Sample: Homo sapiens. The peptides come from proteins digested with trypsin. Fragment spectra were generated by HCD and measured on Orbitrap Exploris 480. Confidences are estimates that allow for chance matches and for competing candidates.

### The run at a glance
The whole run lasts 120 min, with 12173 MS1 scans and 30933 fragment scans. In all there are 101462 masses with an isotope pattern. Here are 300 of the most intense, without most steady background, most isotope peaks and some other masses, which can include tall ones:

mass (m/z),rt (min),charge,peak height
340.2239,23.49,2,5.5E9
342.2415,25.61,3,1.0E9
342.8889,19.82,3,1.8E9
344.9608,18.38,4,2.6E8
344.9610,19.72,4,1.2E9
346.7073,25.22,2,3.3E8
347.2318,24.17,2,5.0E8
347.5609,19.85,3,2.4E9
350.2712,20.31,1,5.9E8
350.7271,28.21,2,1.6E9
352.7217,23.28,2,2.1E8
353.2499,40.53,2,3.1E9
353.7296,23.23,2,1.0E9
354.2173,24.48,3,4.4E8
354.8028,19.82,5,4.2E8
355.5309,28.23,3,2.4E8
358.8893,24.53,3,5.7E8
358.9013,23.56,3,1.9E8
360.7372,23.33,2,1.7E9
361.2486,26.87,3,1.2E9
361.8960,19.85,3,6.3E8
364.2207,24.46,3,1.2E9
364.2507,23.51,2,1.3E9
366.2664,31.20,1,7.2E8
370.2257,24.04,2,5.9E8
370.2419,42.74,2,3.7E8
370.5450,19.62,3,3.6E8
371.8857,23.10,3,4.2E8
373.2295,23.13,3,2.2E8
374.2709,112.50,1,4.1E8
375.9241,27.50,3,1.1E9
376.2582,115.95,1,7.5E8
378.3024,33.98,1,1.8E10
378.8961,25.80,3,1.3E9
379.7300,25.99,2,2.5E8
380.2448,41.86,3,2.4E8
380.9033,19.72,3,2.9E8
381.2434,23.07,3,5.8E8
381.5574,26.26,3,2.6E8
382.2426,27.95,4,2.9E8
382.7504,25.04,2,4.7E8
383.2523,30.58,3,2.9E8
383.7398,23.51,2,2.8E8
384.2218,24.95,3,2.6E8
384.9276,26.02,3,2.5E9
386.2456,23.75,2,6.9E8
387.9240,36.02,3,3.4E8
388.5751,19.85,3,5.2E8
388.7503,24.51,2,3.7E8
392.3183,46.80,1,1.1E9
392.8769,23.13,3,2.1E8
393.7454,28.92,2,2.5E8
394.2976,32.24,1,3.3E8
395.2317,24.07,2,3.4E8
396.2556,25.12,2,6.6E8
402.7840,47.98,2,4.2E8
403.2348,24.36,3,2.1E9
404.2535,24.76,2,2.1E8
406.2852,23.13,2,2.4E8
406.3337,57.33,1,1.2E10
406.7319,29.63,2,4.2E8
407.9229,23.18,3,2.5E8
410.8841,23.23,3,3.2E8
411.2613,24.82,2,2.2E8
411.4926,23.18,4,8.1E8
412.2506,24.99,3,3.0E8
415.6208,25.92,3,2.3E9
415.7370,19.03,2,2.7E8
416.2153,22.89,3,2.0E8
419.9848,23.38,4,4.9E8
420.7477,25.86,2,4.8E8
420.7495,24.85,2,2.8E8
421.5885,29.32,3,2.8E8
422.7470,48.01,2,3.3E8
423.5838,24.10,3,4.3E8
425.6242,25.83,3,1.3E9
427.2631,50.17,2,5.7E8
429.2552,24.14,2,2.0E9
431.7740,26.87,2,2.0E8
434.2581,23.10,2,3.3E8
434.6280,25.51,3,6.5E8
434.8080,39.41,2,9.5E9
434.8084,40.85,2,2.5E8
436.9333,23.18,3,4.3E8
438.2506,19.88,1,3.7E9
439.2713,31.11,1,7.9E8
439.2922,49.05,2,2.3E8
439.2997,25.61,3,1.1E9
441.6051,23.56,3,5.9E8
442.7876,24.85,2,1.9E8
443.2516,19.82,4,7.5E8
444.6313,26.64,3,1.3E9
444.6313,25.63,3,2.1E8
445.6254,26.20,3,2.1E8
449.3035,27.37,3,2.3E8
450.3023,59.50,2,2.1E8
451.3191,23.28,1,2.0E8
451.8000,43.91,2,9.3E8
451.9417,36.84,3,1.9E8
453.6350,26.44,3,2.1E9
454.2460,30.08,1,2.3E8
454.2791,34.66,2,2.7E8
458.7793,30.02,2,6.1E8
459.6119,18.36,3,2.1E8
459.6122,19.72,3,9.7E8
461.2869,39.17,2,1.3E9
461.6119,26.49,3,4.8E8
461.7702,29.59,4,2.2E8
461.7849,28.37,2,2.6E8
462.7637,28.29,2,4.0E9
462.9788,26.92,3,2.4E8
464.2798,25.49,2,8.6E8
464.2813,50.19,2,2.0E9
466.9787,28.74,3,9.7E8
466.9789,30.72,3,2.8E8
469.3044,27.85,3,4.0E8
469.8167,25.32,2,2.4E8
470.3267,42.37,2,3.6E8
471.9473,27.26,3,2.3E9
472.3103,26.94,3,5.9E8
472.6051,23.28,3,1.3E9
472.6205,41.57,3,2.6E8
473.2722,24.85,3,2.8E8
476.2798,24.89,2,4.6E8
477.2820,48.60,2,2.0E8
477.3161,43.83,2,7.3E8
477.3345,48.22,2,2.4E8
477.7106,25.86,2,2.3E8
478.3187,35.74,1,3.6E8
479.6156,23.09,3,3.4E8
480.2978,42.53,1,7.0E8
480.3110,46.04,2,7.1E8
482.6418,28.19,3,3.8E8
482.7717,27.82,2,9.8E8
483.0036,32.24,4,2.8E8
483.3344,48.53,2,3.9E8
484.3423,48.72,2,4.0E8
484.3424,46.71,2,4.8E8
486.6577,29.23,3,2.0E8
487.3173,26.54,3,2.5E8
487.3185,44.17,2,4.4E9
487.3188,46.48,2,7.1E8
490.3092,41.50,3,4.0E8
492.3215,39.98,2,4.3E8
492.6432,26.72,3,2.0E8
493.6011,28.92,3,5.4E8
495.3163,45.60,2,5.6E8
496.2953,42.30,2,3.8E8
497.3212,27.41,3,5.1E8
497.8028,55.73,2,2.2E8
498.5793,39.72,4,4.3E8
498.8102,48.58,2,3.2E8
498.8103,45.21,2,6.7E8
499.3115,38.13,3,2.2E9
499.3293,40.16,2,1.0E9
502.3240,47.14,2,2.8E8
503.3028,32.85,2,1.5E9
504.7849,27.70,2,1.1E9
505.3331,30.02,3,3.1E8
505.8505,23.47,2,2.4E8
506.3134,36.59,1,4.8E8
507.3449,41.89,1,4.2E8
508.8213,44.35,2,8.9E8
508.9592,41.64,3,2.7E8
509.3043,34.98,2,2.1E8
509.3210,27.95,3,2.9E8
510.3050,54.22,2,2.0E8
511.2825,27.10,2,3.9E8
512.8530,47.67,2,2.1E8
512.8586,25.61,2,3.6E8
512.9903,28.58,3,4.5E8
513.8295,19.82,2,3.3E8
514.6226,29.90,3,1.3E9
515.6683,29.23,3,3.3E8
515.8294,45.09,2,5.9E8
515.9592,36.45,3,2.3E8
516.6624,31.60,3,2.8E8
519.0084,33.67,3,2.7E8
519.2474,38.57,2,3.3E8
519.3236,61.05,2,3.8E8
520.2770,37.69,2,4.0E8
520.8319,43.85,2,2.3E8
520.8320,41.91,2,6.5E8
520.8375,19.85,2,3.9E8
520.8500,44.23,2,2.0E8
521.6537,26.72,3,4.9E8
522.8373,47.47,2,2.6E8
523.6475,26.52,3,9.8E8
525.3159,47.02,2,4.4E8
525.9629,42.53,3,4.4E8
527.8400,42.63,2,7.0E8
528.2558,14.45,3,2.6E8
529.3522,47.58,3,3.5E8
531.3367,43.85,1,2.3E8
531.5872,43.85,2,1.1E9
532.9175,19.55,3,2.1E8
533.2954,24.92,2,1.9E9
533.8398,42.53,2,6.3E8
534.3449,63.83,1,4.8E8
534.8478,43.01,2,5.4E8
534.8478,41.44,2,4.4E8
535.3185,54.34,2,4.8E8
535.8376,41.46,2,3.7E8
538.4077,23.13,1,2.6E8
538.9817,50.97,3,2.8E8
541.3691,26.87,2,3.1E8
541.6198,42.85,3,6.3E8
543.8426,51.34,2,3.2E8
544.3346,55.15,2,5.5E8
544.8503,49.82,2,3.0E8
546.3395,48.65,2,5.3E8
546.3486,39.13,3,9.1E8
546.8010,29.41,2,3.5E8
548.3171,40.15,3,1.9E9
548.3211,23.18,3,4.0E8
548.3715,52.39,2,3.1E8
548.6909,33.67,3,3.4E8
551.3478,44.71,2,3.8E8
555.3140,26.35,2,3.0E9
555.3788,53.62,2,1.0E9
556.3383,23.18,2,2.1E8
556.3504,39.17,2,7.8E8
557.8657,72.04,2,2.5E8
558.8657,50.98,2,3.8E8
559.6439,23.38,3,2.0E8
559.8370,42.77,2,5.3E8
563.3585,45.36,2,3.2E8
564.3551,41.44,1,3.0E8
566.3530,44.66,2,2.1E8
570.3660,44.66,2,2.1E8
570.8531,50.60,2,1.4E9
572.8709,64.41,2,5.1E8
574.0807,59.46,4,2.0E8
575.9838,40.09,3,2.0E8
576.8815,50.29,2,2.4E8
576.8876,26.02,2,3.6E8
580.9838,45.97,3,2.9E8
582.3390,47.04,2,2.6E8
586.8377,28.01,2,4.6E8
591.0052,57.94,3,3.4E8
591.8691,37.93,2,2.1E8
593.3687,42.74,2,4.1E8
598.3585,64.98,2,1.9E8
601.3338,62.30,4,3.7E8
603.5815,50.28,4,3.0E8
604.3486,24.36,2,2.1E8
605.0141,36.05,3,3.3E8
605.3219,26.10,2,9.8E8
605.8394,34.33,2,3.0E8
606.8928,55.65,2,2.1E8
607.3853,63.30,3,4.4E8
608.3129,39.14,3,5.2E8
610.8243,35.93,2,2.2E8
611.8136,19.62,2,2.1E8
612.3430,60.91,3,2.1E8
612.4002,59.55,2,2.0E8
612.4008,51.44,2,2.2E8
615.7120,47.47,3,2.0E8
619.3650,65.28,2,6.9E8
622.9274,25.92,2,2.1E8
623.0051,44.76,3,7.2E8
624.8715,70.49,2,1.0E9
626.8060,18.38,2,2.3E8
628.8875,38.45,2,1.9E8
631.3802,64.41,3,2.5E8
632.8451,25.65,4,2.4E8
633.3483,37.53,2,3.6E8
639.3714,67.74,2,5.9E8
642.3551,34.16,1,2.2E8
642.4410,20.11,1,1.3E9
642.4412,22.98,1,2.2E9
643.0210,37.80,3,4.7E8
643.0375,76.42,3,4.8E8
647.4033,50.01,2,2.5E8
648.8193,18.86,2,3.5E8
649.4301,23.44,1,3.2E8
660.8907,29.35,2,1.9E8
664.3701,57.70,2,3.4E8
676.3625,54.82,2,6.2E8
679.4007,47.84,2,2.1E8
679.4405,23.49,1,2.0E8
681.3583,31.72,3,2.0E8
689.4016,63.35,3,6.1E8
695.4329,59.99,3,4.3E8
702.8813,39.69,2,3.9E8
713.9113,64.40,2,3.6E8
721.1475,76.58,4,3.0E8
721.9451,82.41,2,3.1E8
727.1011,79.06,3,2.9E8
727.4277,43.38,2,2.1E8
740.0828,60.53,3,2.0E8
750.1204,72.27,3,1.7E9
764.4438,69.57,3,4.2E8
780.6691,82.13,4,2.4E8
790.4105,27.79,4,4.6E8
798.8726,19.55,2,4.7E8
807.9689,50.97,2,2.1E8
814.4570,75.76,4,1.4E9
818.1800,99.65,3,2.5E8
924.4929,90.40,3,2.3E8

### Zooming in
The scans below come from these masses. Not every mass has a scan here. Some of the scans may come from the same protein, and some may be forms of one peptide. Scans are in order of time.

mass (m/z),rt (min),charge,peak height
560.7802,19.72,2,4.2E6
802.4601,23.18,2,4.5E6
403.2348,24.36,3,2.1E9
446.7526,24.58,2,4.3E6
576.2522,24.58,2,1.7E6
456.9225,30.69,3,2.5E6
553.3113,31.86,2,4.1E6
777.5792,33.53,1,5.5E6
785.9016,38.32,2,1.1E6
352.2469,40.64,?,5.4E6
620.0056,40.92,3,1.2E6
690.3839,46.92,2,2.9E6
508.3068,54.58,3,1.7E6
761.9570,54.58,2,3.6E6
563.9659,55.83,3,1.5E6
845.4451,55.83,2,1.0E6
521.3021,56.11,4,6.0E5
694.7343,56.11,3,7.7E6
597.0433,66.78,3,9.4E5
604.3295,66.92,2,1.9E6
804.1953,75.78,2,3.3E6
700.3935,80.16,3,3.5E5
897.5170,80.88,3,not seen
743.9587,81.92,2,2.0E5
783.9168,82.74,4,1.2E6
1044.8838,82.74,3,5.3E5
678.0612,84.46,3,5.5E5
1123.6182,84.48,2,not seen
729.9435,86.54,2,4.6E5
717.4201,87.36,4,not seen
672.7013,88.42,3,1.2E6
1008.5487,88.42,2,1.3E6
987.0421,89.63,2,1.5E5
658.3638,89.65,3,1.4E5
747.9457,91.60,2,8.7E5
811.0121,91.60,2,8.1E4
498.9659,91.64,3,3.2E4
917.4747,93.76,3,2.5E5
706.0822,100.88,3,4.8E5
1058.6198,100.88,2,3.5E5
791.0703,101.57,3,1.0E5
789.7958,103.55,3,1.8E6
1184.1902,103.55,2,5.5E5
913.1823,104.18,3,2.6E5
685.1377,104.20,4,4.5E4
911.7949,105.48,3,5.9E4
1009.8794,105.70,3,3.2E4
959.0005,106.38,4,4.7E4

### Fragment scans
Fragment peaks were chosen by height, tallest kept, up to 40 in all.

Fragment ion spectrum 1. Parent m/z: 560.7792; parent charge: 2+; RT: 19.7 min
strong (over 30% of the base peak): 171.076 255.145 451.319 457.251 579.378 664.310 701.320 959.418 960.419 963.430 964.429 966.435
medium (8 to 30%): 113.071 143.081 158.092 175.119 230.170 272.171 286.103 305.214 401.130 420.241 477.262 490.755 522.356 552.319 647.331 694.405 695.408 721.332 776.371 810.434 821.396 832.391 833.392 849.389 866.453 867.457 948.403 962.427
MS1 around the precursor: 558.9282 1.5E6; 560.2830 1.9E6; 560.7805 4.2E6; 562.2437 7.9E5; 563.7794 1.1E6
Assigned peaks: y1+ 175.12, y2+ 272.17, y4+ 457.25, y6+ 701.32, b1+ 420.24, b3+ 664.31, b4+ 721.33, b5+ 849.39, y1-NH3+ 158.09, y2-NH3+ 255.15, a5+ 821.40, cleaved tag 305.21
Suggested sequence: [+304.2071]-DEDGQPR (confidence 99%)
From: Laminin subunit beta-2 (LAMB2, P55268)

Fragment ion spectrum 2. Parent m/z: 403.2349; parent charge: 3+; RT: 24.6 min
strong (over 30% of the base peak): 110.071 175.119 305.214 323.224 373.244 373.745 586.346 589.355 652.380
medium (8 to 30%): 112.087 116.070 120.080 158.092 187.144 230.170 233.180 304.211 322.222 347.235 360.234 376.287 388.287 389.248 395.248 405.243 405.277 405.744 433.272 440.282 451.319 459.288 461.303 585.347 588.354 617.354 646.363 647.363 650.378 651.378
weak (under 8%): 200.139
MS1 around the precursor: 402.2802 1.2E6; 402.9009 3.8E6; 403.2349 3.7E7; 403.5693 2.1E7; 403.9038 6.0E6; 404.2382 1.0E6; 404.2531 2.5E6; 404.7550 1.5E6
Assigned peaks: none made
Suggested sequence: no reliable match

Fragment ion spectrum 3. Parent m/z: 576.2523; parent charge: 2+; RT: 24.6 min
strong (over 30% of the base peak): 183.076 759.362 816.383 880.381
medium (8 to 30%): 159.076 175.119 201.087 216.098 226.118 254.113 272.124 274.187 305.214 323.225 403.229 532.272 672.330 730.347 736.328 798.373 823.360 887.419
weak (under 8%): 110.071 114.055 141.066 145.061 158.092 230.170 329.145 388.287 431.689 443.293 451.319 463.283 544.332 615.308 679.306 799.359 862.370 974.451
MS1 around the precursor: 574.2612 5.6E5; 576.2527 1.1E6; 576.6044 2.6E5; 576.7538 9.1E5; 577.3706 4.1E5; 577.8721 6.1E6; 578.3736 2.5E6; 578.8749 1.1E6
Assigned peaks: y1+ 175.12, y2+ 274.19, y3+ 403.23, y4+ 532.27, y5+ 679.31, y6+ 736.33, y7+ 823.36, y8+ 880.38, b1+ 114.06, b2+ 201.09, b3+ 272.12, b4+ 329.15, y1-NH3+ 158.09, y5-CH4SO+ 615.31, y6-CH4SO+ 672.33, y7-CH4SO+ 759.36, y8-CH4SO+ 816.38, y8-H2O+ 862.37, y8-H2O++ 431.69, y9-CH4SO+ 887.42, y10-CH4SO+ 974.45, b2-H2O+ 183.08, b3-H2O+ 254.11, internal SA-H2O 141.07, internal GS 145.06, internal SA 159.08, internal SAG 216.10
Suggested sequence: [+42.0106]-ASAGSGM[+15.9949]EEVR (confidence 99%)
From: Transmembrane protein 47 (TMEM47, Q9BQJ4)

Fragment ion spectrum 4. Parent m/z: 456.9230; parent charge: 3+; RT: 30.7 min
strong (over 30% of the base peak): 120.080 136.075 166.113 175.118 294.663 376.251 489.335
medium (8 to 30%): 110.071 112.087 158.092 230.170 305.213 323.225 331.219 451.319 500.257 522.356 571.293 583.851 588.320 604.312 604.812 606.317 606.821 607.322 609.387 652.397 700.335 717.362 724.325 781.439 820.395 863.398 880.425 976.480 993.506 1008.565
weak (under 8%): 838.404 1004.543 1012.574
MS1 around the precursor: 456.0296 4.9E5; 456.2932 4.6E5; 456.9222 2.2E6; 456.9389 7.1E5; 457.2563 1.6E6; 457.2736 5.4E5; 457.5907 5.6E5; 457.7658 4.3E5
Assigned peaks: y1+ 175.12, y2+ 331.22, y2++ 166.11, y5+ 588.32, y5++ 294.66, y6+ 717.36, y7+ 880.43, y8+ 993.51, b1+ 376.25, b2+ 489.34, b3+ 652.40, b4+ 781.44, y1-NH3+ 158.09, y4-NH3+ 500.26, y5-NH3+ 571.29, y6-NH3+ 700.34, y7-NH3+ 863.40, y8-NH3+ 976.48, R-NH3 immonium 112.09, Y immonium 136.08, cleaved tag 305.21
Suggested sequence: [+304.2071]-ALYEAGERR (confidence 99%)
From: Annexin A1 (ANXA1, P04083)

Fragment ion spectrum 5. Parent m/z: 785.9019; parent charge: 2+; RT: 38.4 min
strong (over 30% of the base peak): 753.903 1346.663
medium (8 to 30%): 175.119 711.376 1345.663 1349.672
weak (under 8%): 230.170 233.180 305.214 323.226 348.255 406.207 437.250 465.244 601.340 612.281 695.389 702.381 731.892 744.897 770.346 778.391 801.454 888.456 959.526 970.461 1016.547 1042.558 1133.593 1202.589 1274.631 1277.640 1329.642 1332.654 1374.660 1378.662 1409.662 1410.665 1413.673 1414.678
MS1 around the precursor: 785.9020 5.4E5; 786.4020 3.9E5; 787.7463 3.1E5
Assigned peaks: y1+ 175.12, y5+ 601.34, y6+ 702.38, y7+ 801.45, y9+ 959.53, b1+ 465.24, b2+ 612.28, b4+ 770.35, b6+ 970.46, y10-CH4SO+ 1042.56, b8-CH4SO+ 1133.59, b10-H2O+ 1378.66, a1+ 437.25, parent-CH4SO++ 753.90, cleaved tag 305.21
Suggested sequence: [+304.2071]-C[+57.0215]M[+15.9949]GTVTLNQAR (confidence 90%)
From: Cathelicidin antimicrobial peptide (CAMP, P49913)

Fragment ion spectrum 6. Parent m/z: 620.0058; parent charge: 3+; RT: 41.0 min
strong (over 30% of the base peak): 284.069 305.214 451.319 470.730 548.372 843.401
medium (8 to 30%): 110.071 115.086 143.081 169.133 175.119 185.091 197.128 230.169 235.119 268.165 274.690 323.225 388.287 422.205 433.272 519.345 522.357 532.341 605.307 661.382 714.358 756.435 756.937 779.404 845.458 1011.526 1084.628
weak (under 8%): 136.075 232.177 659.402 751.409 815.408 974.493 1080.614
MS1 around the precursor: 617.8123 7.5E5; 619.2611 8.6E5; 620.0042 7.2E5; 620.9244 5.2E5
Assigned peaks: y1+ 451.32, y2+ 548.37, y2++ 274.69, b6+ 714.36, b7+ 843.40, b7++ 422.21, b8++ 470.73, y3-H2O+ 659.40, b2-CH4SO+ 197.13, b7-CH4SO+ 779.40, a7+ 815.41, internal AA-CO 115.09, internal AA 143.08, internal PVA 268.17, cleaved tag 305.21
Suggested sequence: M[+15.9949]LREPAEPVAAEPK[+304.2071] (confidence 50%); or MLREP[+15.9949]AEPVAAEPK[+304.2071] (confidence 30%)
From: PDZ and LIM domain protein 4 (PDLIM4, P50479), if the peptide is right

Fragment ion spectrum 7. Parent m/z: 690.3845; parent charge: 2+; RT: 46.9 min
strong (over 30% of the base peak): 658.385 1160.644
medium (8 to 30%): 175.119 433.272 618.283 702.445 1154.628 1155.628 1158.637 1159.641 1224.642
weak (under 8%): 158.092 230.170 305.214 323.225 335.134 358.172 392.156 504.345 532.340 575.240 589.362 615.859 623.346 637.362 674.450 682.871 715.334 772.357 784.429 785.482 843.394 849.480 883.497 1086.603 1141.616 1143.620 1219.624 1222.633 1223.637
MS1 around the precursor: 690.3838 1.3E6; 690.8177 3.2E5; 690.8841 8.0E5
Assigned peaks: y1+ 175.12, b1+ 433.27, b2+ 532.34, b3+ 589.36, b4+ 702.45, b5+ 849.48, y1-NH3+ 158.09, y7-CH4SO+ 784.43, y8-CH4SO+ 883.50, b5-CH4SO+ 785.48, a2+ 504.35, a4+ 674.45, parent-CH4SO++ 658.39, cleaved tag 305.21
Suggested sequence: [+304.2071]-QVGLM[+15.9949]VQER (confidence 90%)
From: Alpha-aminoadipic semialdehyde dehydrogenase (ALDH7A1, P49419)

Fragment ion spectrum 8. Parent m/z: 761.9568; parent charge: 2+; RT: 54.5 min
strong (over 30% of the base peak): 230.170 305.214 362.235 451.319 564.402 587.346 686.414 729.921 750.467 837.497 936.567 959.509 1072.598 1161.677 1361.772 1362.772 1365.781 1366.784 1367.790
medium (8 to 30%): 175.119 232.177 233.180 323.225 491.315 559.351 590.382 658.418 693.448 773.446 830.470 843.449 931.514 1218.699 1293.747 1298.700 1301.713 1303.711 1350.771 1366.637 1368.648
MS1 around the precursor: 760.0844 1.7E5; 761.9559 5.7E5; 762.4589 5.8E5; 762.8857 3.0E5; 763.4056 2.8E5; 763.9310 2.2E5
Assigned peaks: y1+ 451.32, y2+ 564.40, y3+ 693.45, y4+ 750.47, y5+ 837.50, y6+ 936.57, y8+ 1161.68, b1+ 362.24, b3+ 587.35, b4+ 686.41, b5+ 773.45, b6+ 830.47, b7+ 959.51, b8+ 1072.60, a3+ 559.35, a4+ 658.42, a7+ 931.51, cleaved tag 305.21
Suggested sequence: [+304.2071]-GPQVSGELK[+304.2071] (confidence 99%)
From: Neuroblast differentiation-associated protein AHNAK (AHNAK, Q09666)

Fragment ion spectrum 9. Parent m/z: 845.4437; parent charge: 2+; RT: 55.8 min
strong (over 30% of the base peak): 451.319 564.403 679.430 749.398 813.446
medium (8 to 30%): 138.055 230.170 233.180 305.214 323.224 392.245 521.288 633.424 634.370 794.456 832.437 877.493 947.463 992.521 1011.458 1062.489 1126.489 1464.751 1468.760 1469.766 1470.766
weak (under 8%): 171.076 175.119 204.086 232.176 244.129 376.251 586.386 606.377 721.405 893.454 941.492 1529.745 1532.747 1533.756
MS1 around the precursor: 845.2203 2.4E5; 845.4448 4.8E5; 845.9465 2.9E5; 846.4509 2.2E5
Assigned peaks: y1+ 451.32, y2+ 564.40, y3+ 679.43, y4+ 794.46, y5+ 941.49, b1+ 392.25, b2+ 521.29, b3+ 634.37, b4+ 749.40, b6+ 1011.46, b7+ 1126.49, y5-CH4SO+ 877.49, y6-CH4SO+ 992.52, b5-CH4SO+ 832.44, b6-CH4SO+ 947.46, b7-CH4SO+ 1062.49, a3+ 606.38, a4+ 721.41, parent-CH4SO++ 813.45, cleaved tag 305.21
Suggested sequence: [+304.2071]-SEIDM[+15.9949]N[+0.9840]DIK[+304.2071] (confidence 99%)
From: Annexin A1 (ANXA1, P04083)

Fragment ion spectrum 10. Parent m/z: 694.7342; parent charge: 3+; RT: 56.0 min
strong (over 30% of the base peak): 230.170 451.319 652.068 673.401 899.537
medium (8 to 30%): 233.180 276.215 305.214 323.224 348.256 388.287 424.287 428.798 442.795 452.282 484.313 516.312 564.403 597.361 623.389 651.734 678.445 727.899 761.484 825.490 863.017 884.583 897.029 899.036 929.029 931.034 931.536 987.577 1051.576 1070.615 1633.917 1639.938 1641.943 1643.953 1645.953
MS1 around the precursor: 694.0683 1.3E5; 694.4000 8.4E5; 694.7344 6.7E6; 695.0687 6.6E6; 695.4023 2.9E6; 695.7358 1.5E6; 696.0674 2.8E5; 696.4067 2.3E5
Assigned peaks: y1+ 451.32, y2+ 564.40, y3+ 678.45, y6+ 1051.58, b1+ 452.28, b2+ 884.58, b2++ 442.80, b3++ 516.31, y4-CH4SO+ 761.48, y6-CH4SO+ 987.58, a1+ 424.29, parent-CH4SO+++ 673.40, cleaved tag 305.21
Suggested sequence: [+304.2071]-FK[+304.2071]M[+15.9949]PEM[+15.9949]NIK[+304.2071] (confidence 99%)
From: Neuroblast differentiation-associated protein AHNAK (AHNAK, Q09666)

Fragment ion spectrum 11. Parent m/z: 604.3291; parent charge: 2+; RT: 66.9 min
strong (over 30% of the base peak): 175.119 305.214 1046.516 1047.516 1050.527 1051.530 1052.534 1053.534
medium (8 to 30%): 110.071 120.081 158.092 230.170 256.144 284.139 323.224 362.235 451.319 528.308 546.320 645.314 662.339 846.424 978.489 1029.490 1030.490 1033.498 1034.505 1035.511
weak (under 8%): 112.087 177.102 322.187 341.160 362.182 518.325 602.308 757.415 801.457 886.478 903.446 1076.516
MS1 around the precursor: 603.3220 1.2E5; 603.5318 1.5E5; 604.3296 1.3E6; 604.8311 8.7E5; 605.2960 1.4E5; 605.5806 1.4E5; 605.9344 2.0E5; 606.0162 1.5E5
Assigned peaks: y1+ 175.12, y2+ 322.19, y5+ 662.34, y7+ 846.42, b1+ 362.24, b3+ 546.32, b6+ 886.48, y1-NH3+ 158.09, y3-NH3+ 362.18, y5-NH3+ 645.31, b3-H2O+ 528.31, a3+ 518.33, internal PWG 341.16, R-NH3 immonium 112.09, F immonium 120.08, cleaved tag 305.21
Suggested sequence: [+304.2071]-GPSPWGFR (confidence 98%)
From: PDZ and LIM domain protein 4 (PDLIM4, P50479)

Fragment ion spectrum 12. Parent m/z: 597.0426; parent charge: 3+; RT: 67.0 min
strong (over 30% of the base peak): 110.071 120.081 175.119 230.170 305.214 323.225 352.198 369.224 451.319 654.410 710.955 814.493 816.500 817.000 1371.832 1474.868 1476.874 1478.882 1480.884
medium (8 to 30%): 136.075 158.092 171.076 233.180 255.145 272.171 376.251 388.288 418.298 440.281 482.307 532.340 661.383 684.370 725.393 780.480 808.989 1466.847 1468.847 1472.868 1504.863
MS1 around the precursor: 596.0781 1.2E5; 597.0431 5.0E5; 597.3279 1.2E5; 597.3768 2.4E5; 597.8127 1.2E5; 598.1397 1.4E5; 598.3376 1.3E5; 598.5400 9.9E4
Assigned peaks: y1+ 175.12, y2+ 272.17, y3+ 369.22, y4+ 482.31, y9+ 1371.83, b1+ 418.30, b2+ 532.34, b3+ 661.38, b6++ 654.41, b7++ 710.96, y1-NH3+ 158.09, y2-NH3+ 255.15, y3-NH3+ 352.20, cleaved tag 305.21
Suggested sequence: [+304.2071]-INETLK[+304.2071]LPPR (confidence 99%)
From: Alpha-parvin (PARVA, Q9NVD7)

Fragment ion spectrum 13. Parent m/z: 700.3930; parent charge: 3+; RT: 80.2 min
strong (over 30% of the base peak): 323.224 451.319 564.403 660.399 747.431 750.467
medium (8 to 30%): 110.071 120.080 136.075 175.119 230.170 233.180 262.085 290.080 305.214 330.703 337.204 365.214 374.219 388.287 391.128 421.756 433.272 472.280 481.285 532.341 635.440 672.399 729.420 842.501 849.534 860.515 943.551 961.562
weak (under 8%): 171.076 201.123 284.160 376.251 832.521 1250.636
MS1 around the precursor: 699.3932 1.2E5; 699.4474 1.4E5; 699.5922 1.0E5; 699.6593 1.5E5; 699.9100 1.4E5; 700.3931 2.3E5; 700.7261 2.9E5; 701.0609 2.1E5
Assigned peaks: y1+ 451.32, y2+ 564.40, y3+ 635.44, y4+ 750.47, y5+ 849.53, b1+ 433.27, b2+ 532.34, b3+ 660.40, b4+ 747.43, b5+ 860.52, b6+ 961.56, b8+ 1250.64, b4-H2O+ 729.42, b5-H2O+ 842.50, b6-H2O+ 943.55, a5+ 832.52, internal SL 201.12, internal TC[+57.0215] 262.09, internal C[+57.0215]E 290.08, internal TC[+57.0215]E 391.13, cleaved tag 305.21
Suggested sequence: [+304.2071]-QVQSLTC[+57.0215]EVDALK[+304.2071] (confidence 99%)
From: Vimentin (VIM, P08670)

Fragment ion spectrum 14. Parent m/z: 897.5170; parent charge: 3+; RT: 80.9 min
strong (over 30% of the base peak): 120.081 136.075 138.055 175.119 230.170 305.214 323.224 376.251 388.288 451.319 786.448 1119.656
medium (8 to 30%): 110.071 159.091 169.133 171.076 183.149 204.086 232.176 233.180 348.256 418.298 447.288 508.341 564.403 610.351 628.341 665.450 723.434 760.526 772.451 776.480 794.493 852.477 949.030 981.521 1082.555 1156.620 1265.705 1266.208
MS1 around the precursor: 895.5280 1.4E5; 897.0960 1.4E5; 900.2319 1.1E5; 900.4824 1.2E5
Assigned peaks: y1+ 451.32, y2+ 564.40, y3+ 665.45, y4+ 794.49, y7+ 1119.66, y8++ 776.48, b1+ 376.25, b2+ 447.29, b3+ 610.35, b4+ 723.43, b5+ 852.48, b6+ 981.52, b9++ 786.45, b12++ 949.03, a1+ 348.26, Y immonium 136.08, cleaved tag 305.21
Suggested sequence: [+304.2071]-AAYLQ[+0.9840]ETGK[+304.2071]PLDETLK[+304.2071] (confidence 99%)
From: Annexin A1 (ANXA1, P04083)

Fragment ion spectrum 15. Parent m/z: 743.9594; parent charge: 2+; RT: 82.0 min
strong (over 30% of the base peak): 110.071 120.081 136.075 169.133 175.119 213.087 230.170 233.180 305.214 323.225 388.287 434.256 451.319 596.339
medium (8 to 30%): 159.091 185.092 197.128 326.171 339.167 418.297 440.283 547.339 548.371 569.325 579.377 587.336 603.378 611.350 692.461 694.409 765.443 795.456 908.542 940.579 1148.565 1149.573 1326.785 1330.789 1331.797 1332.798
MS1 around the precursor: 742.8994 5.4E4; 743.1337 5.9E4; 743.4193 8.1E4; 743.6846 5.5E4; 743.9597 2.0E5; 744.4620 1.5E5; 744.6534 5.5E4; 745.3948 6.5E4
Assigned peaks: y1+ 451.32, y2+ 579.38, y3+ 692.46, y5+ 940.58, b1+ 434.26, b2+ 547.34, b3+ 694.41, b4+ 795.46, b5+ 908.54, F immonium 120.08, cleaved tag 305.21
Suggested sequence: [+304.2071]-EIFTLQK[+304.2071] (confidence 99%)
From: Uveal autoantigen with coiled-coil domains and ankyrin repeats (UACA, Q9BZF9)

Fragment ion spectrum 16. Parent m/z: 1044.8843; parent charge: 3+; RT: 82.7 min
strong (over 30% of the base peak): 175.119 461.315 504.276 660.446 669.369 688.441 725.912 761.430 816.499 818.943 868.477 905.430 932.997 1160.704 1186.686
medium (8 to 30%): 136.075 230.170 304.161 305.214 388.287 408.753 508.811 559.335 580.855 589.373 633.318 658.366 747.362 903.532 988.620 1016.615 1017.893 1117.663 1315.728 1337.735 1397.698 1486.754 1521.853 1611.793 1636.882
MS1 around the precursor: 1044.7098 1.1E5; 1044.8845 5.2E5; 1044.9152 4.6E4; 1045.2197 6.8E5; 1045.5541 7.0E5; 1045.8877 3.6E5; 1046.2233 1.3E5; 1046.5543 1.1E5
Assigned peaks: y1+ 175.12, y2+ 304.16, y4+ 504.28, y5+ 633.32, y6+ 747.36, y8+ 905.43, y9+ 1337.74, y9++ 669.37, y10++ 725.91, y11+ 1521.85, y11++ 761.43, y12+ 1636.88, y12++ 818.94, y13++ 868.48, y14++ 933.00, b1+ 461.32, b2+ 589.37, b3+ 688.44, b4+ 816.50, b4++ 408.75, b5+ 903.53, b6+ 1016.62, b6++ 508.81, b7+ 1117.66, b7++ 559.34, b9+ 1397.70, b11+ 1611.79, a3+ 660.45, a6+ 988.62, cleaved tag 305.21
Suggested sequence: [+304.2071]-RQVQSLTC[+47.9847]EVDALK[+304.2071]GTNESLER (confidence 90%)
From: Vimentin (VIM, P08670)

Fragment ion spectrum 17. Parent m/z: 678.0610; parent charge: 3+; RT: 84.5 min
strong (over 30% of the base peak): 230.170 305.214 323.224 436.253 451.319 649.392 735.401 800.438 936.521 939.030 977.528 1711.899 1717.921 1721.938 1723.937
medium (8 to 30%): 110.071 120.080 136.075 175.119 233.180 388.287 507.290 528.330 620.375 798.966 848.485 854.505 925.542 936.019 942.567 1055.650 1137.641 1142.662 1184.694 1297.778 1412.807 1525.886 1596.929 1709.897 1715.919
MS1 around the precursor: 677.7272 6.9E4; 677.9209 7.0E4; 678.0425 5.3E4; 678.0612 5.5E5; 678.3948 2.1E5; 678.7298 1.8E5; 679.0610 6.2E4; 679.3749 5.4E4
Assigned peaks: y1+ 451.32, y5+ 942.57, y6+ 1055.65, y6++ 528.33, y7+ 1184.69, y8+ 1297.78, y8++ 649.39, y9+ 1412.81, y10+ 1525.89, y11+ 1596.93, y11++ 798.97, b1+ 436.25, b2+ 507.29, b3+ 620.38, b4+ 735.40, b5+ 848.49, b6+ 977.53, y4-NH3+ 854.51, y5-NH3+ 925.54, Y immonium 136.08, cleaved tag 305.21
Suggested sequence: [+304.2071]-MALDIEIATYRK[+304.2071] (confidence 99%)
From: Vimentin (VIM, P08670) (or a close relative)

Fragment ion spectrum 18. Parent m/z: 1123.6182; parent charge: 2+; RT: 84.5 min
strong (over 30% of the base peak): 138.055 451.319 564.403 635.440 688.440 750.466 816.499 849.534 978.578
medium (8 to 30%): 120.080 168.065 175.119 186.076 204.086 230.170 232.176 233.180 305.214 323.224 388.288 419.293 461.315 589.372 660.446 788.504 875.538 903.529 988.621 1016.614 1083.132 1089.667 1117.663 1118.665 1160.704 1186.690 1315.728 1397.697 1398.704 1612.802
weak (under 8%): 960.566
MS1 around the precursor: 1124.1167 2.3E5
Against scan 16, the neutral mass is about 886.41 Da lighter. Recurring here: scan 16's b1+, b2+, b3+, b4+, b5+, b6+, b7+ and b9+. Moved by the same mass: that scan's y9+ to 451.32 (y1+ here), y11+ to 635.44 (y3+ here), y12+ to 750.47 (y4+ here).
Assigned peaks: y1+ 451.32, y2+ 564.40, y3+ 635.44, y4+ 750.47, y5+ 849.53, y6+ 978.58, b1+ 461.32, b2+ 589.37, b3+ 688.44, b4+ 816.50, b5+ 903.53, b6+ 1016.61, b7+ 1117.66, b9+ 1397.70, y6-H2O+ 960.57, a3+ 660.45, a4+ 788.50, a5+ 875.54, a6+ 988.62, a7+ 1089.67, cleaved tag 305.21, b7+ isotope 1118.67, b9+ isotope 1398.70
Suggested sequence: [+304.2071]-RQVQSLTC[+47.9847]EVDALK[+304.2071] (confidence 90%)
From: Vimentin (VIM, P08670)

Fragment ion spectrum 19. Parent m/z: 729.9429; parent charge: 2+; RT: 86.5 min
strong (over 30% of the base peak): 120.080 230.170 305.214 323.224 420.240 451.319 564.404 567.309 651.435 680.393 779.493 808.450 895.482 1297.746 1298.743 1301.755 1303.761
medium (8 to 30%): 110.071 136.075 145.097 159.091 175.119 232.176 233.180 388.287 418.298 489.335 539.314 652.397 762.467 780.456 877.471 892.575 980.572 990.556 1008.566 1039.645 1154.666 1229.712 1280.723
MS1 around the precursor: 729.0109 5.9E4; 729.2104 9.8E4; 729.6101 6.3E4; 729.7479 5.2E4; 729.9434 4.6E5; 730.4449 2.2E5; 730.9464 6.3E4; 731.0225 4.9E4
Assigned peaks: y1+ 451.32, y2+ 564.40, y3+ 651.44, y4+ 779.49, y5+ 892.58, y6+ 1039.65, b1+ 420.24, b2+ 567.31, b3+ 680.39, b4+ 808.45, b5+ 895.48, b6+ 1008.57, y4-NH3+ 762.47, b5-H2O+ 877.47, b6-H2O+ 990.56, a2+ 539.31, a3+ 652.40, a4+ 780.46, a6+ 980.57, F immonium 120.08, cleaved tag 305.21
Suggested sequence: [+304.2071]-DFLQSLK[+304.2071] (confidence 99%)
From: Alpha-2-antiplasmin (SERPINF2, P08697)

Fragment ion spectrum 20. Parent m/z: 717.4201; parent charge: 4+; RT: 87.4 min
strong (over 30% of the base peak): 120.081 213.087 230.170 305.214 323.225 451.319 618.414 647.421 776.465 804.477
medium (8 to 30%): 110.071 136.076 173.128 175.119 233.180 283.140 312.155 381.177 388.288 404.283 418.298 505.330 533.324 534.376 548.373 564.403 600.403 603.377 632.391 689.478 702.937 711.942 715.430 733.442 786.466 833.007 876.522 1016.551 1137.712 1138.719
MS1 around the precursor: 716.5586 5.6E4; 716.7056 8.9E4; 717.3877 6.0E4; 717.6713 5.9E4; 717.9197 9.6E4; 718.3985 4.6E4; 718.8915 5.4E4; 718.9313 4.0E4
Assigned peaks: y1+ 451.32, y2+ 564.40, y6++ 647.42, y7++ 711.94, y8++ 776.47, y9++ 833.01, y10++ 876.52, b1+ 418.30, b2+ 533.32, b3+ 632.39, b4+ 733.44, b5+ 804.48, b7+ 1016.55, y7-H2O++ 702.94, b4-H2O+ 715.43, b5-H2O+ 786.47, a2+ 505.33, internal PD 213.09, internal PDV 312.16, cleaved tag 305.21
Suggested sequence: [+304.2071]-IDVTAPDVSIEEPE[+14.0157]GK[+304.2071]LK[+304.2071] (confidence 65%)
From: Neuroblast differentiation-associated protein AHNAK (AHNAK, Q09666), if the peptide is right

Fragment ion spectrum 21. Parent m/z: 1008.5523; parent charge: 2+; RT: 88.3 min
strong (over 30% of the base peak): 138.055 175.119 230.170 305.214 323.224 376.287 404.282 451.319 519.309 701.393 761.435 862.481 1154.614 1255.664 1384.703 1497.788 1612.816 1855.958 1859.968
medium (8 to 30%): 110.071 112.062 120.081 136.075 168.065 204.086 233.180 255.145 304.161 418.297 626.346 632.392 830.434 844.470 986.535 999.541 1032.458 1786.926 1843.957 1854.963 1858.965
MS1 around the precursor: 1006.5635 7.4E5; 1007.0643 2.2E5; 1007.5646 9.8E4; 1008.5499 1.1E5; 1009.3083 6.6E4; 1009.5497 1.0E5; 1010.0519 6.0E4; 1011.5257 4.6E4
Assigned peaks: y1+ 175.12, y7+ 701.39, y8+ 830.43, y11+ 1154.61, y12+ 1255.66, y13+ 1384.70, y14+ 1497.79, y15+ 1612.82, b1+ 404.28, b2+ 519.31, b3+ 632.39, b4+ 761.44, b5+ 862.48, y2-NH3+ 255.15, b5-H2O+ 844.47, a1+ 376.29, parent-H2O++ 999.54, cleaved tag 305.21
Suggested sequence: [+304.2071]-VDIETPNLEGTLTGPR (confidence 98%)
From: Neuroblast differentiation-associated protein AHNAK (AHNAK, Q09666)

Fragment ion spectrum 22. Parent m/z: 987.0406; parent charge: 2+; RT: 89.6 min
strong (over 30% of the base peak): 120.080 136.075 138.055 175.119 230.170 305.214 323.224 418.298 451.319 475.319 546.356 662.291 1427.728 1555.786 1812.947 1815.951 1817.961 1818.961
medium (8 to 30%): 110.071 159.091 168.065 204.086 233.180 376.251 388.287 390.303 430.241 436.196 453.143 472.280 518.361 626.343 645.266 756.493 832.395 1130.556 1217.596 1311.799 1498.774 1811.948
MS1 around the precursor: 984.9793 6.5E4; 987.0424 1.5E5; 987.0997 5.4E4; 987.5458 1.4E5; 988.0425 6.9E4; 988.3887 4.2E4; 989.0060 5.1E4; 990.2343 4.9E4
Assigned peaks: y1+ 175.12, y3+ 436.20, y5+ 662.29, y7+ 832.40, y10+ 1130.56, y11+ 1217.60, y13+ 1427.73, y14+ 1498.77, y15+ 1555.79, b1+ 418.30, b2+ 475.32, b3+ 546.36, b5+ 756.49, b11+ 1311.80, y5-NH3+ 645.27, a1+ 390.30, a3+ 518.36, cleaved tag 305.21
Suggested sequence: [+304.2071]-LGAPLSGLQGLPEC[+57.0215]TR (confidence 99%)
From: PDZ and LIM domain protein 4 (PDLIM4, P50479)

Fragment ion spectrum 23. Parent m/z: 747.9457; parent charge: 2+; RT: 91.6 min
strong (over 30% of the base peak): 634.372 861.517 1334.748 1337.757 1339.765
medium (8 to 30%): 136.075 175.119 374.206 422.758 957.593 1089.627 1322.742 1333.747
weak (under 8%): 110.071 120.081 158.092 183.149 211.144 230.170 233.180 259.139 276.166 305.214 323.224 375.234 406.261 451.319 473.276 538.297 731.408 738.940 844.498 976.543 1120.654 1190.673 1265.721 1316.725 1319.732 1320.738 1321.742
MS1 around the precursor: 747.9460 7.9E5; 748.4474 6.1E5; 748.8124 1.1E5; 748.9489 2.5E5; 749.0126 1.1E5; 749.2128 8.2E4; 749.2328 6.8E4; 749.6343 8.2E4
Assigned peaks: y1+ 175.12, y2+ 276.17, y3+ 375.23, y4+ 538.30, y7+ 861.52, y8+ 976.54, y9+ 1089.63, b1+ 406.26, b3+ 634.37, b6+ 957.59, b7+ 1120.65, y1-NH3+ 158.09, y2-NH3+ 259.14, y6-NH3+ 731.41, parent-H2O++ 738.94, internal LP-CO 183.15, internal LP 211.14, internal PIY 374.21, internal PIYV 473.28, Y immonium 136.08, cleaved tag 305.21
Suggested sequence: [+304.2071]-TLDLPIYVTR (confidence 99%)
From: Coatomer subunit alpha (COPA, P53621)

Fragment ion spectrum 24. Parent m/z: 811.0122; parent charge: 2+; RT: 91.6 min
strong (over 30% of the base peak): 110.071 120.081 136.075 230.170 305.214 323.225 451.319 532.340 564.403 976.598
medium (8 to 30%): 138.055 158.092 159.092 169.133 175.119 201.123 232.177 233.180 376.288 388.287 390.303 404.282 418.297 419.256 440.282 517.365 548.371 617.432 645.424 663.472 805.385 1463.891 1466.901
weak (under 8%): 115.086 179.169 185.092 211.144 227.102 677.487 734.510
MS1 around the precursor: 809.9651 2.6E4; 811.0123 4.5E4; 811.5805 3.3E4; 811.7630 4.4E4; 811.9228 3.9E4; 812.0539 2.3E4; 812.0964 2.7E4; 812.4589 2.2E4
Assigned peaks: y1+ 451.32, y2+ 564.40, y3+ 663.47, y6+ 976.60, b1+ 418.30, b2+ 532.34, b3+ 645.42, a1+ 390.30, a3+ 617.43, cleaved tag 305.21
Suggested sequence: [+304.2071]-LNIPTDVLK[+304.2071] (confidence 99%)
From: Endoplasmic reticulum aminopeptidase 2 (ERAP2, Q6P179)

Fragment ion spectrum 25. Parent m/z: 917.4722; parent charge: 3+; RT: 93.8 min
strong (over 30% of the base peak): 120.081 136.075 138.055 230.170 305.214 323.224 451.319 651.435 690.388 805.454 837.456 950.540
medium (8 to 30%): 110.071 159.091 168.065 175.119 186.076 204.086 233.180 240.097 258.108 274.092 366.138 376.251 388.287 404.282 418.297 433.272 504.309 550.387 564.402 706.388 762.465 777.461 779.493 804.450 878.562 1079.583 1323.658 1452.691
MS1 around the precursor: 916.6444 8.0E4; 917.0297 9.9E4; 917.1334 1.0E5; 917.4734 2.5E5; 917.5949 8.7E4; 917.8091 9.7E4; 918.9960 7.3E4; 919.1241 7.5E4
Assigned peaks: y1+ 451.32, y2+ 550.39, y3+ 651.44, y4+ 779.49, y5+ 878.56, b1+ 433.27, b2+ 504.31, b3+ 690.39, b4+ 837.46, b5+ 950.54, b6+ 1079.58, b8+ 1323.66, b9+ 1452.69, y4-NH3+ 762.47, internal EQ-H2O 240.10, internal EQ 258.11, F immonium 120.08, Y immonium 136.08, W immonium 159.09, cleaved tag 305.21
Suggested sequence: [+304.2071]-QAWFIEN[+0.9840]EEQEYVQTVK[+304.2071] (confidence 95%)
From: Annexin A1 (ANXA1, P04083)

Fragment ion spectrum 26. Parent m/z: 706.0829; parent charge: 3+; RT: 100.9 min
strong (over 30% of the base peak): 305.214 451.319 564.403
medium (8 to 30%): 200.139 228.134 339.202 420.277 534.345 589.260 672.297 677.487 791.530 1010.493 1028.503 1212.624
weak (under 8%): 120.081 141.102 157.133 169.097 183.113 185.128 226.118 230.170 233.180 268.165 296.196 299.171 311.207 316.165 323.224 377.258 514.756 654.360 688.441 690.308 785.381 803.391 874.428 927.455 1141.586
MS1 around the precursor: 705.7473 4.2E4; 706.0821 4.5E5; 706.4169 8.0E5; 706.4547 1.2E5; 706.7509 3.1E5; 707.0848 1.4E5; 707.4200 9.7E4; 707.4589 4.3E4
Assigned peaks: y1+ 451.32, y2+ 564.40, y3+ 677.49, y4+ 791.53, b3+ 268.17, b4+ 339.20, b7+ 654.36, b10+ 927.46, b11+ 1028.50, b12+ 1141.59, b13+ 1212.62, b11-H2O+ 1010.49, a4+ 311.21, internal PA-CO 141.10, internal IA-CO 157.13, internal PA 169.10, internal IA 185.13, internal LN-CO 200.14, internal GPA 226.12, internal LN 228.13, internal ALN 299.17, internal PAF 316.17, internal PAFTGD 589.26, F immonium 120.08, cleaved tag 305.21
Suggested sequence: IGPAPAFTGDTIALNIIK[+304.2071] (confidence 99%)
From: Fibulin-2 (FBLN2, P98095)

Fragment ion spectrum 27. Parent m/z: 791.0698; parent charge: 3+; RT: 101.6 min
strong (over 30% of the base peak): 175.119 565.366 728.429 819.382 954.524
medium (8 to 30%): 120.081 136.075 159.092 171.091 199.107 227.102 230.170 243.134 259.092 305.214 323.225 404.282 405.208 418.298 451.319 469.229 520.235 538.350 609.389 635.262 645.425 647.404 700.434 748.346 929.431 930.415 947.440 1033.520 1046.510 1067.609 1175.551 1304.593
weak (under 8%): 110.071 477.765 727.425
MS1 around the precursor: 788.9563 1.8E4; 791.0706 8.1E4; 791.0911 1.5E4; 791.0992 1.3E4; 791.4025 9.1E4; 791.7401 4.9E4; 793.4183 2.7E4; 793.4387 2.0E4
Assigned peaks: y1+ 175.12, y3+ 405.21, y4+ 520.24, y5+ 635.26, y6+ 748.35, y7+ 819.38, y8+ 947.44, y9+ 1046.51, y10+ 1175.55, y11+ 1304.59, b1+ 418.30, b2+ 565.37, b3+ 728.43, b5+ 954.52, b6+ 1067.61, y8-H2O+ 929.43, y8-NH3+ 930.42, a3+ 700.43, internal PE-CO 199.11, internal PE 227.10, internal EI 243.13, internal EE 259.09, internal PEIE 469.23, F immonium 120.08, Y immonium 136.08, cleaved tag 305.21
Suggested sequence: [+304.2071]-IFYPEIEEVQALDDTER (confidence 99%)
From: Deoxyuridine 5'-triphosphate nucleotidohydrolase, mitochondrial (DUT, P33316)

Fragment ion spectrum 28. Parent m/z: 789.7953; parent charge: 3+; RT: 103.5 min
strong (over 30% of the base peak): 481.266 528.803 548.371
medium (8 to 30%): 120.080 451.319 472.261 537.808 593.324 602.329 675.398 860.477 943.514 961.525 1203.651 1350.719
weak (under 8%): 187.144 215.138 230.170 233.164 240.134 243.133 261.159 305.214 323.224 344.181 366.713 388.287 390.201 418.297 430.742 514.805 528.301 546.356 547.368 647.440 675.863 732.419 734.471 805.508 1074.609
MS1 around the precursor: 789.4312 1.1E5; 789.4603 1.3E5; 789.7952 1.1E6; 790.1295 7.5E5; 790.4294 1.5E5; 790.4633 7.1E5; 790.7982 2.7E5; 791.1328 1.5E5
Assigned peaks: y1+ 451.32, y2+ 548.37, y3+ 647.44, y4+ 734.47, y5+ 805.51, b1+ 418.30, b2+ 546.36, b3+ 675.40, b4+ 732.42, b5+ 860.48, b6+ 961.53, b7+ 1074.61, b8+ 1203.65, b9+ 1350.72, b6-H2O+ 943.51, internal TL-CO 187.14, internal TL 215.14, internal FL-CO 233.16, internal LE 243.13, internal FL 261.16, internal TLE 344.18, internal LEF 390.20, F immonium 120.08, cleaved tag 305.21
Suggested sequence: [+304.2071]-LQEGQTLEFLVASVPK[+304.2071] (confidence 99%)
From: Laminin subunit beta-2 (LAMB2, P55268)

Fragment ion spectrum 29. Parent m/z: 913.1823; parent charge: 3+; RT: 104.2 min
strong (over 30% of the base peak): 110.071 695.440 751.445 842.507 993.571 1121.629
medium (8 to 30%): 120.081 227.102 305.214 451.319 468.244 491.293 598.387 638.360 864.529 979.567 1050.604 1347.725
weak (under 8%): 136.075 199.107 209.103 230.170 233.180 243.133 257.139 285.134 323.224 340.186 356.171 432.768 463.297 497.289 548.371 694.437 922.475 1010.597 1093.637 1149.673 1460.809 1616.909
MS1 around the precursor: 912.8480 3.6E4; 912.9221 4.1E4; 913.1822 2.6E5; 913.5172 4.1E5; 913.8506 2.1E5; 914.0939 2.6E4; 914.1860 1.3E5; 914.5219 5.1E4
Assigned peaks: y1+ 451.32, y2+ 598.39, y3+ 695.44, y4+ 842.51, y5+ 979.57, y6+ 1050.60, y7+ 1149.67, y11+ 1616.91, b1+ 491.29, b2+ 638.36, b3+ 751.45, b4+ 864.53, b5+ 993.57, b6+ 1121.63, b8+ 1347.73, b9+ 1460.81, a1+ 463.30, a6+ 1093.64, internal PE-CO 199.11, internal AH 209.10, internal PE 227.10, internal LE 243.13, internal HF-CO 257.14, internal HF 285.13, internal PEI 340.19, internal AHF 356.17, internal LEQP 468.24, H immonium 110.07, F immonium 120.08, cleaved tag 305.21
Suggested sequence: [+304.2071]-WFLLEQPEIQVAHFPFK[+304.2071] (confidence 99%)
From: Alpha-2-antiplasmin (SERPINF2, P08697)

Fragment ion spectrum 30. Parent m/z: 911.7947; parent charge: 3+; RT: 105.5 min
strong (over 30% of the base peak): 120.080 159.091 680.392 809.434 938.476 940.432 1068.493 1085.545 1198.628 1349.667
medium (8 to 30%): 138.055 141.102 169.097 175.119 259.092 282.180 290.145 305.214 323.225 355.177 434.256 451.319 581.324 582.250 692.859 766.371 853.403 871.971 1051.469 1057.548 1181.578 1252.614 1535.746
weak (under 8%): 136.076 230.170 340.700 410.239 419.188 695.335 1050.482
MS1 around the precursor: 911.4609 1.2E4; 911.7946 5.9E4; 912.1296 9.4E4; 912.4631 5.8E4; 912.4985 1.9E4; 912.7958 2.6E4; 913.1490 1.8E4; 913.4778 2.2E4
Assigned peaks: y1+ 175.12, y2+ 290.15, y3+ 419.19, y4+ 582.25, y5+ 695.34, y6+ 766.37, y7+ 853.40, y8+ 940.43, y9+ 1068.49, y10+ 1181.58, y11+ 1252.61, y12+ 1349.67, y13+ 1535.75, b1+ 434.26, b2+ 581.32, b3+ 680.39, b4+ 809.43, b5+ 938.48, b6+ 1085.55, b7+ 1198.63, y9-H2O+ 1050.48, y9-NH3+ 1051.47, a6+ 1057.55, internal PA-CO 141.10, internal PA 169.10, internal EE 259.09, internal PAI 282.18, internal WPA 355.18, internal PAIQ 410.24, F immonium 120.08, Y immonium 136.08, W immonium 159.09, cleaved tag 305.21
Suggested sequence: [+304.2071]-EFVEEFIWPAIQSSALYEDR (confidence 99%)
From: Argininosuccinate synthase (ASS1, P00966)

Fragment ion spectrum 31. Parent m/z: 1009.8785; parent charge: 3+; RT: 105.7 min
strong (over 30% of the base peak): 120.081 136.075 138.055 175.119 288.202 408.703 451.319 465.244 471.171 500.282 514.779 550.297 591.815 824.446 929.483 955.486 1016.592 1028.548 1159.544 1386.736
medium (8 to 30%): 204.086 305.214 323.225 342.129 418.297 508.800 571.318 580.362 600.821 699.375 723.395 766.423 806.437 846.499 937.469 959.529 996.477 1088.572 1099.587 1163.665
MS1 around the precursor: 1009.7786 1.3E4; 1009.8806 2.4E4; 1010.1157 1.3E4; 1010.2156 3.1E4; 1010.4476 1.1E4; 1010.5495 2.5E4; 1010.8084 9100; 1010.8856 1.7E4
Assigned peaks: y1+ 175.12, y2+ 288.20, y4+ 500.28, y5+ 571.32, y6+ 699.38, y8+ 959.53, y9+ 1088.57, y12+ 1386.74, b4++ 408.70, b5+ 929.48, b5++ 465.24, b6+ 1028.55, b6++ 514.78, b7+ 1099.59, b7++ 550.30, b8++ 600.82, b8-H2O++ 591.82, F immonium 120.08, cleaved tag 305.21
Suggested sequence: [+304.2071]-HQMDLVATLSQLGLQELFQAPDLR (confidence 99%)
From: Alpha-2-antiplasmin (SERPINF2, P08697)

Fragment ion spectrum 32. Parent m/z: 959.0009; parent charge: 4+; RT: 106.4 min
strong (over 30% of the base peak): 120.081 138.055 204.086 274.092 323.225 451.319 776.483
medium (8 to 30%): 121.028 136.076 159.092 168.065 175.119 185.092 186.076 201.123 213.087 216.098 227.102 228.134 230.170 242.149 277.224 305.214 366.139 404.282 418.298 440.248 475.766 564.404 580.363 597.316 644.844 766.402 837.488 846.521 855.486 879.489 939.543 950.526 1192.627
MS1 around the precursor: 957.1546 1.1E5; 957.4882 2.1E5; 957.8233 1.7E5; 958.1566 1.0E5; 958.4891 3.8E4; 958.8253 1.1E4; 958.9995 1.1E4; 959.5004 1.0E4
Assigned peaks: y1+ 451.32, y2+ 580.36, y4+ 776.48, y5+ 939.54, b5+ 766.40, b6+ 879.49, b7+ 950.53, b9+ 1192.63, internal LGG 228.13, F immonium 120.08, Y immonium 136.08, cleaved tag 305.21
Suggested sequence: [+304.2071]-AFAGDIANQLATDAVQILGGN[+0.9840]GFNTEYPVEK[+304.2071] (confidence 70%); or [+304.2071]-AFAGDIANQLATDAVQILGGNGFN[+0.9840]TEYPVEK[+304.2071] (confidence 15%)
From: Medium-chain specific acyl-CoA dehydrogenase, mitochondrial (ACADM, P11310)

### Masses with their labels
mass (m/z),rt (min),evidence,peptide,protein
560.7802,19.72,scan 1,[+304.2071]-DEDGQPR,LAMB2
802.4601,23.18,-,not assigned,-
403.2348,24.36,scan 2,not assigned,-
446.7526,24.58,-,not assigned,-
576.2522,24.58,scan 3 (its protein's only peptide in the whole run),[+42.0106]-ASAGSGM[+15.9949]EEVR,TMEM47 (rests on one peptide)
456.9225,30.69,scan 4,[+304.2071]-ALYEAGERR,ANXA1
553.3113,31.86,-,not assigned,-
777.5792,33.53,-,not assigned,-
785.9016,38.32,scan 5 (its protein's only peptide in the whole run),[+304.2071]-C[+57.0215]M[+15.9949]GTVTLNQAR,CAMP (rests on one peptide)
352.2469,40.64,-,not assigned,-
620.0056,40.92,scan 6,M[+15.9949]LREPAEPVAAEPK[+304.2071] (uncertain),"PDLIM4, if the peptide is right"
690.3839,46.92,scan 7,[+304.2071]-QVGLM[+15.9949]VQER,ALDH7A1
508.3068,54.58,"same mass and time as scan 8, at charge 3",[+304.2071]-GPQVSGELK[+304.2071],AHNAK
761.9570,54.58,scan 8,[+304.2071]-GPQVSGELK[+304.2071],AHNAK
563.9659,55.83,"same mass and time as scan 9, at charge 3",[+304.2071]-SEIDM[+15.9949]N[+0.9840]DIK[+304.2071],ANXA1
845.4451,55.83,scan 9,[+304.2071]-SEIDM[+15.9949]N[+0.9840]DIK[+304.2071],ANXA1
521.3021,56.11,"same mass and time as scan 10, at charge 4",[+304.2071]-FK[+304.2071]M[+15.9949]PEM[+15.9949]NIK[+304.2071],AHNAK
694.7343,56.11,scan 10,[+304.2071]-FK[+304.2071]M[+15.9949]PEM[+15.9949]NIK[+304.2071],AHNAK
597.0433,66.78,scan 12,[+304.2071]-INETLK[+304.2071]LPPR,PARVA
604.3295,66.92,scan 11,[+304.2071]-GPSPWGFR,PDLIM4
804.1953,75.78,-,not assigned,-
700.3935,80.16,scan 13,[+304.2071]-QVQSLTC[+57.0215]EVDALK[+304.2071],VIM
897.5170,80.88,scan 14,[+304.2071]-AAYLQ[+0.9840]ETGK[+304.2071]PLDETLK[+304.2071],ANXA1
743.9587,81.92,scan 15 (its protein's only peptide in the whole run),[+304.2071]-EIFTLQK[+304.2071],UACA (rests on one peptide)
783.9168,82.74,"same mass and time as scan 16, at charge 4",[+304.2071]-RQVQSLTC[+47.9847]EVDALK[+304.2071]GTNESLER,VIM
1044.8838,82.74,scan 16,[+304.2071]-RQVQSLTC[+47.9847]EVDALK[+304.2071]GTNESLER,VIM
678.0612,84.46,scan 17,[+304.2071]-MALDIEIATYRK[+304.2071],VIM (or a close relative)
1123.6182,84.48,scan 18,[+304.2071]-RQVQSLTC[+47.9847]EVDALK[+304.2071],VIM
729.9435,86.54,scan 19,[+304.2071]-DFLQSLK[+304.2071],SERPINF2
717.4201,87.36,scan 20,[+304.2071]-IDVTAPDVSIEEPE[+14.0157]GK[+304.2071]LK[+304.2071] (uncertain),"AHNAK, if the peptide is right"
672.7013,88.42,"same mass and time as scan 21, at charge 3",[+304.2071]-VDIETPNLEGTLTGPR,AHNAK
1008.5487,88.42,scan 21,[+304.2071]-VDIETPNLEGTLTGPR,AHNAK
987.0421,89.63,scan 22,[+304.2071]-LGAPLSGLQGLPEC[+57.0215]TR,PDLIM4
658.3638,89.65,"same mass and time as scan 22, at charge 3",[+304.2071]-LGAPLSGLQGLPEC[+57.0215]TR,PDLIM4
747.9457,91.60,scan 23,[+304.2071]-TLDLPIYVTR,COPA
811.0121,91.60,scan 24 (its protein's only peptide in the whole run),[+304.2071]-LNIPTDVLK[+304.2071],ERAP2 (rests on one peptide)
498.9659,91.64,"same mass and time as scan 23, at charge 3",[+304.2071]-TLDLPIYVTR,COPA
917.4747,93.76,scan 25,[+304.2071]-QAWFIEN[+0.9840]EEQEYVQTVK[+304.2071],ANXA1
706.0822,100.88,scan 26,IGPAPAFTGDTIALNIIK[+304.2071],FBLN2
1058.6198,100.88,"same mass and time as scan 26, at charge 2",IGPAPAFTGDTIALNIIK[+304.2071],FBLN2
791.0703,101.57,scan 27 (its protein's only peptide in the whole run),[+304.2071]-IFYPEIEEVQALDDTER,DUT (rests on one peptide)
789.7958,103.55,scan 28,[+304.2071]-LQEGQTLEFLVASVPK[+304.2071],LAMB2
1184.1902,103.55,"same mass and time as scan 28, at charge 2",[+304.2071]-LQEGQTLEFLVASVPK[+304.2071],LAMB2
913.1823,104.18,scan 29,[+304.2071]-WFLLEQPEIQVAHFPFK[+304.2071],SERPINF2
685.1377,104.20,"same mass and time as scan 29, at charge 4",[+304.2071]-WFLLEQPEIQVAHFPFK[+304.2071],SERPINF2
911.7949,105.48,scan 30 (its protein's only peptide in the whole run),[+304.2071]-EFVEEFIWPAIQSSALYEDR,ASS1 (rests on one peptide)
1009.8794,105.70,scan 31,[+304.2071]-HQMDLVATLSQLGLQELFQAPDLR,SERPINF2
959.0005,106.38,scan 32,[+304.2071]-AFAGDIANQLATDAVQILGGN[+0.9840]GFNTEYPVEK[+304.2071] (uncertain),ACADM

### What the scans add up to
- Scans 1 and 28: 2 peptides of Laminin subunit beta-2 (LAMB2, P55268). These scans cover residues 602-617 and 1430-1436 of its 1798 residues.
- Scans 4, 9, 14 and 25: 4 peptides of Annexin A1 (ANXA1, P04083). These scans cover residues 10-26, 82-97, 205-213 and 304-312 of its 346 residues.
- Scans 8, 10 and 21: 3 peptides of Neuroblast differentiation-associated protein AHNAK (AHNAK, Q09666). These scans cover residues 541-556, 806-814 and 5426-5434 of its 5890 residues. Scan 20 may belong here too.
- Scans 11 and 22: 2 peptides of PDZ and LIM domain protein 4 (PDLIM4, P50479). These scans cover residues 9-16 and 242-257 of its 330 residues. Scan 6 may belong here too.
- Scans 13, 16, 17 and 18: 4 peptides of Vimentin (VIM, P08670). These scans cover residues 321-342 and 391-402 of its 466 residues. 1 of the peptides could also come from a close relative.
- Scans 19, 29 and 31: 3 peptides of Alpha-2-antiplasmin (SERPINF2, P08697). These scans cover residues 277-293, 343-366 and 455-461 of its 491 residues.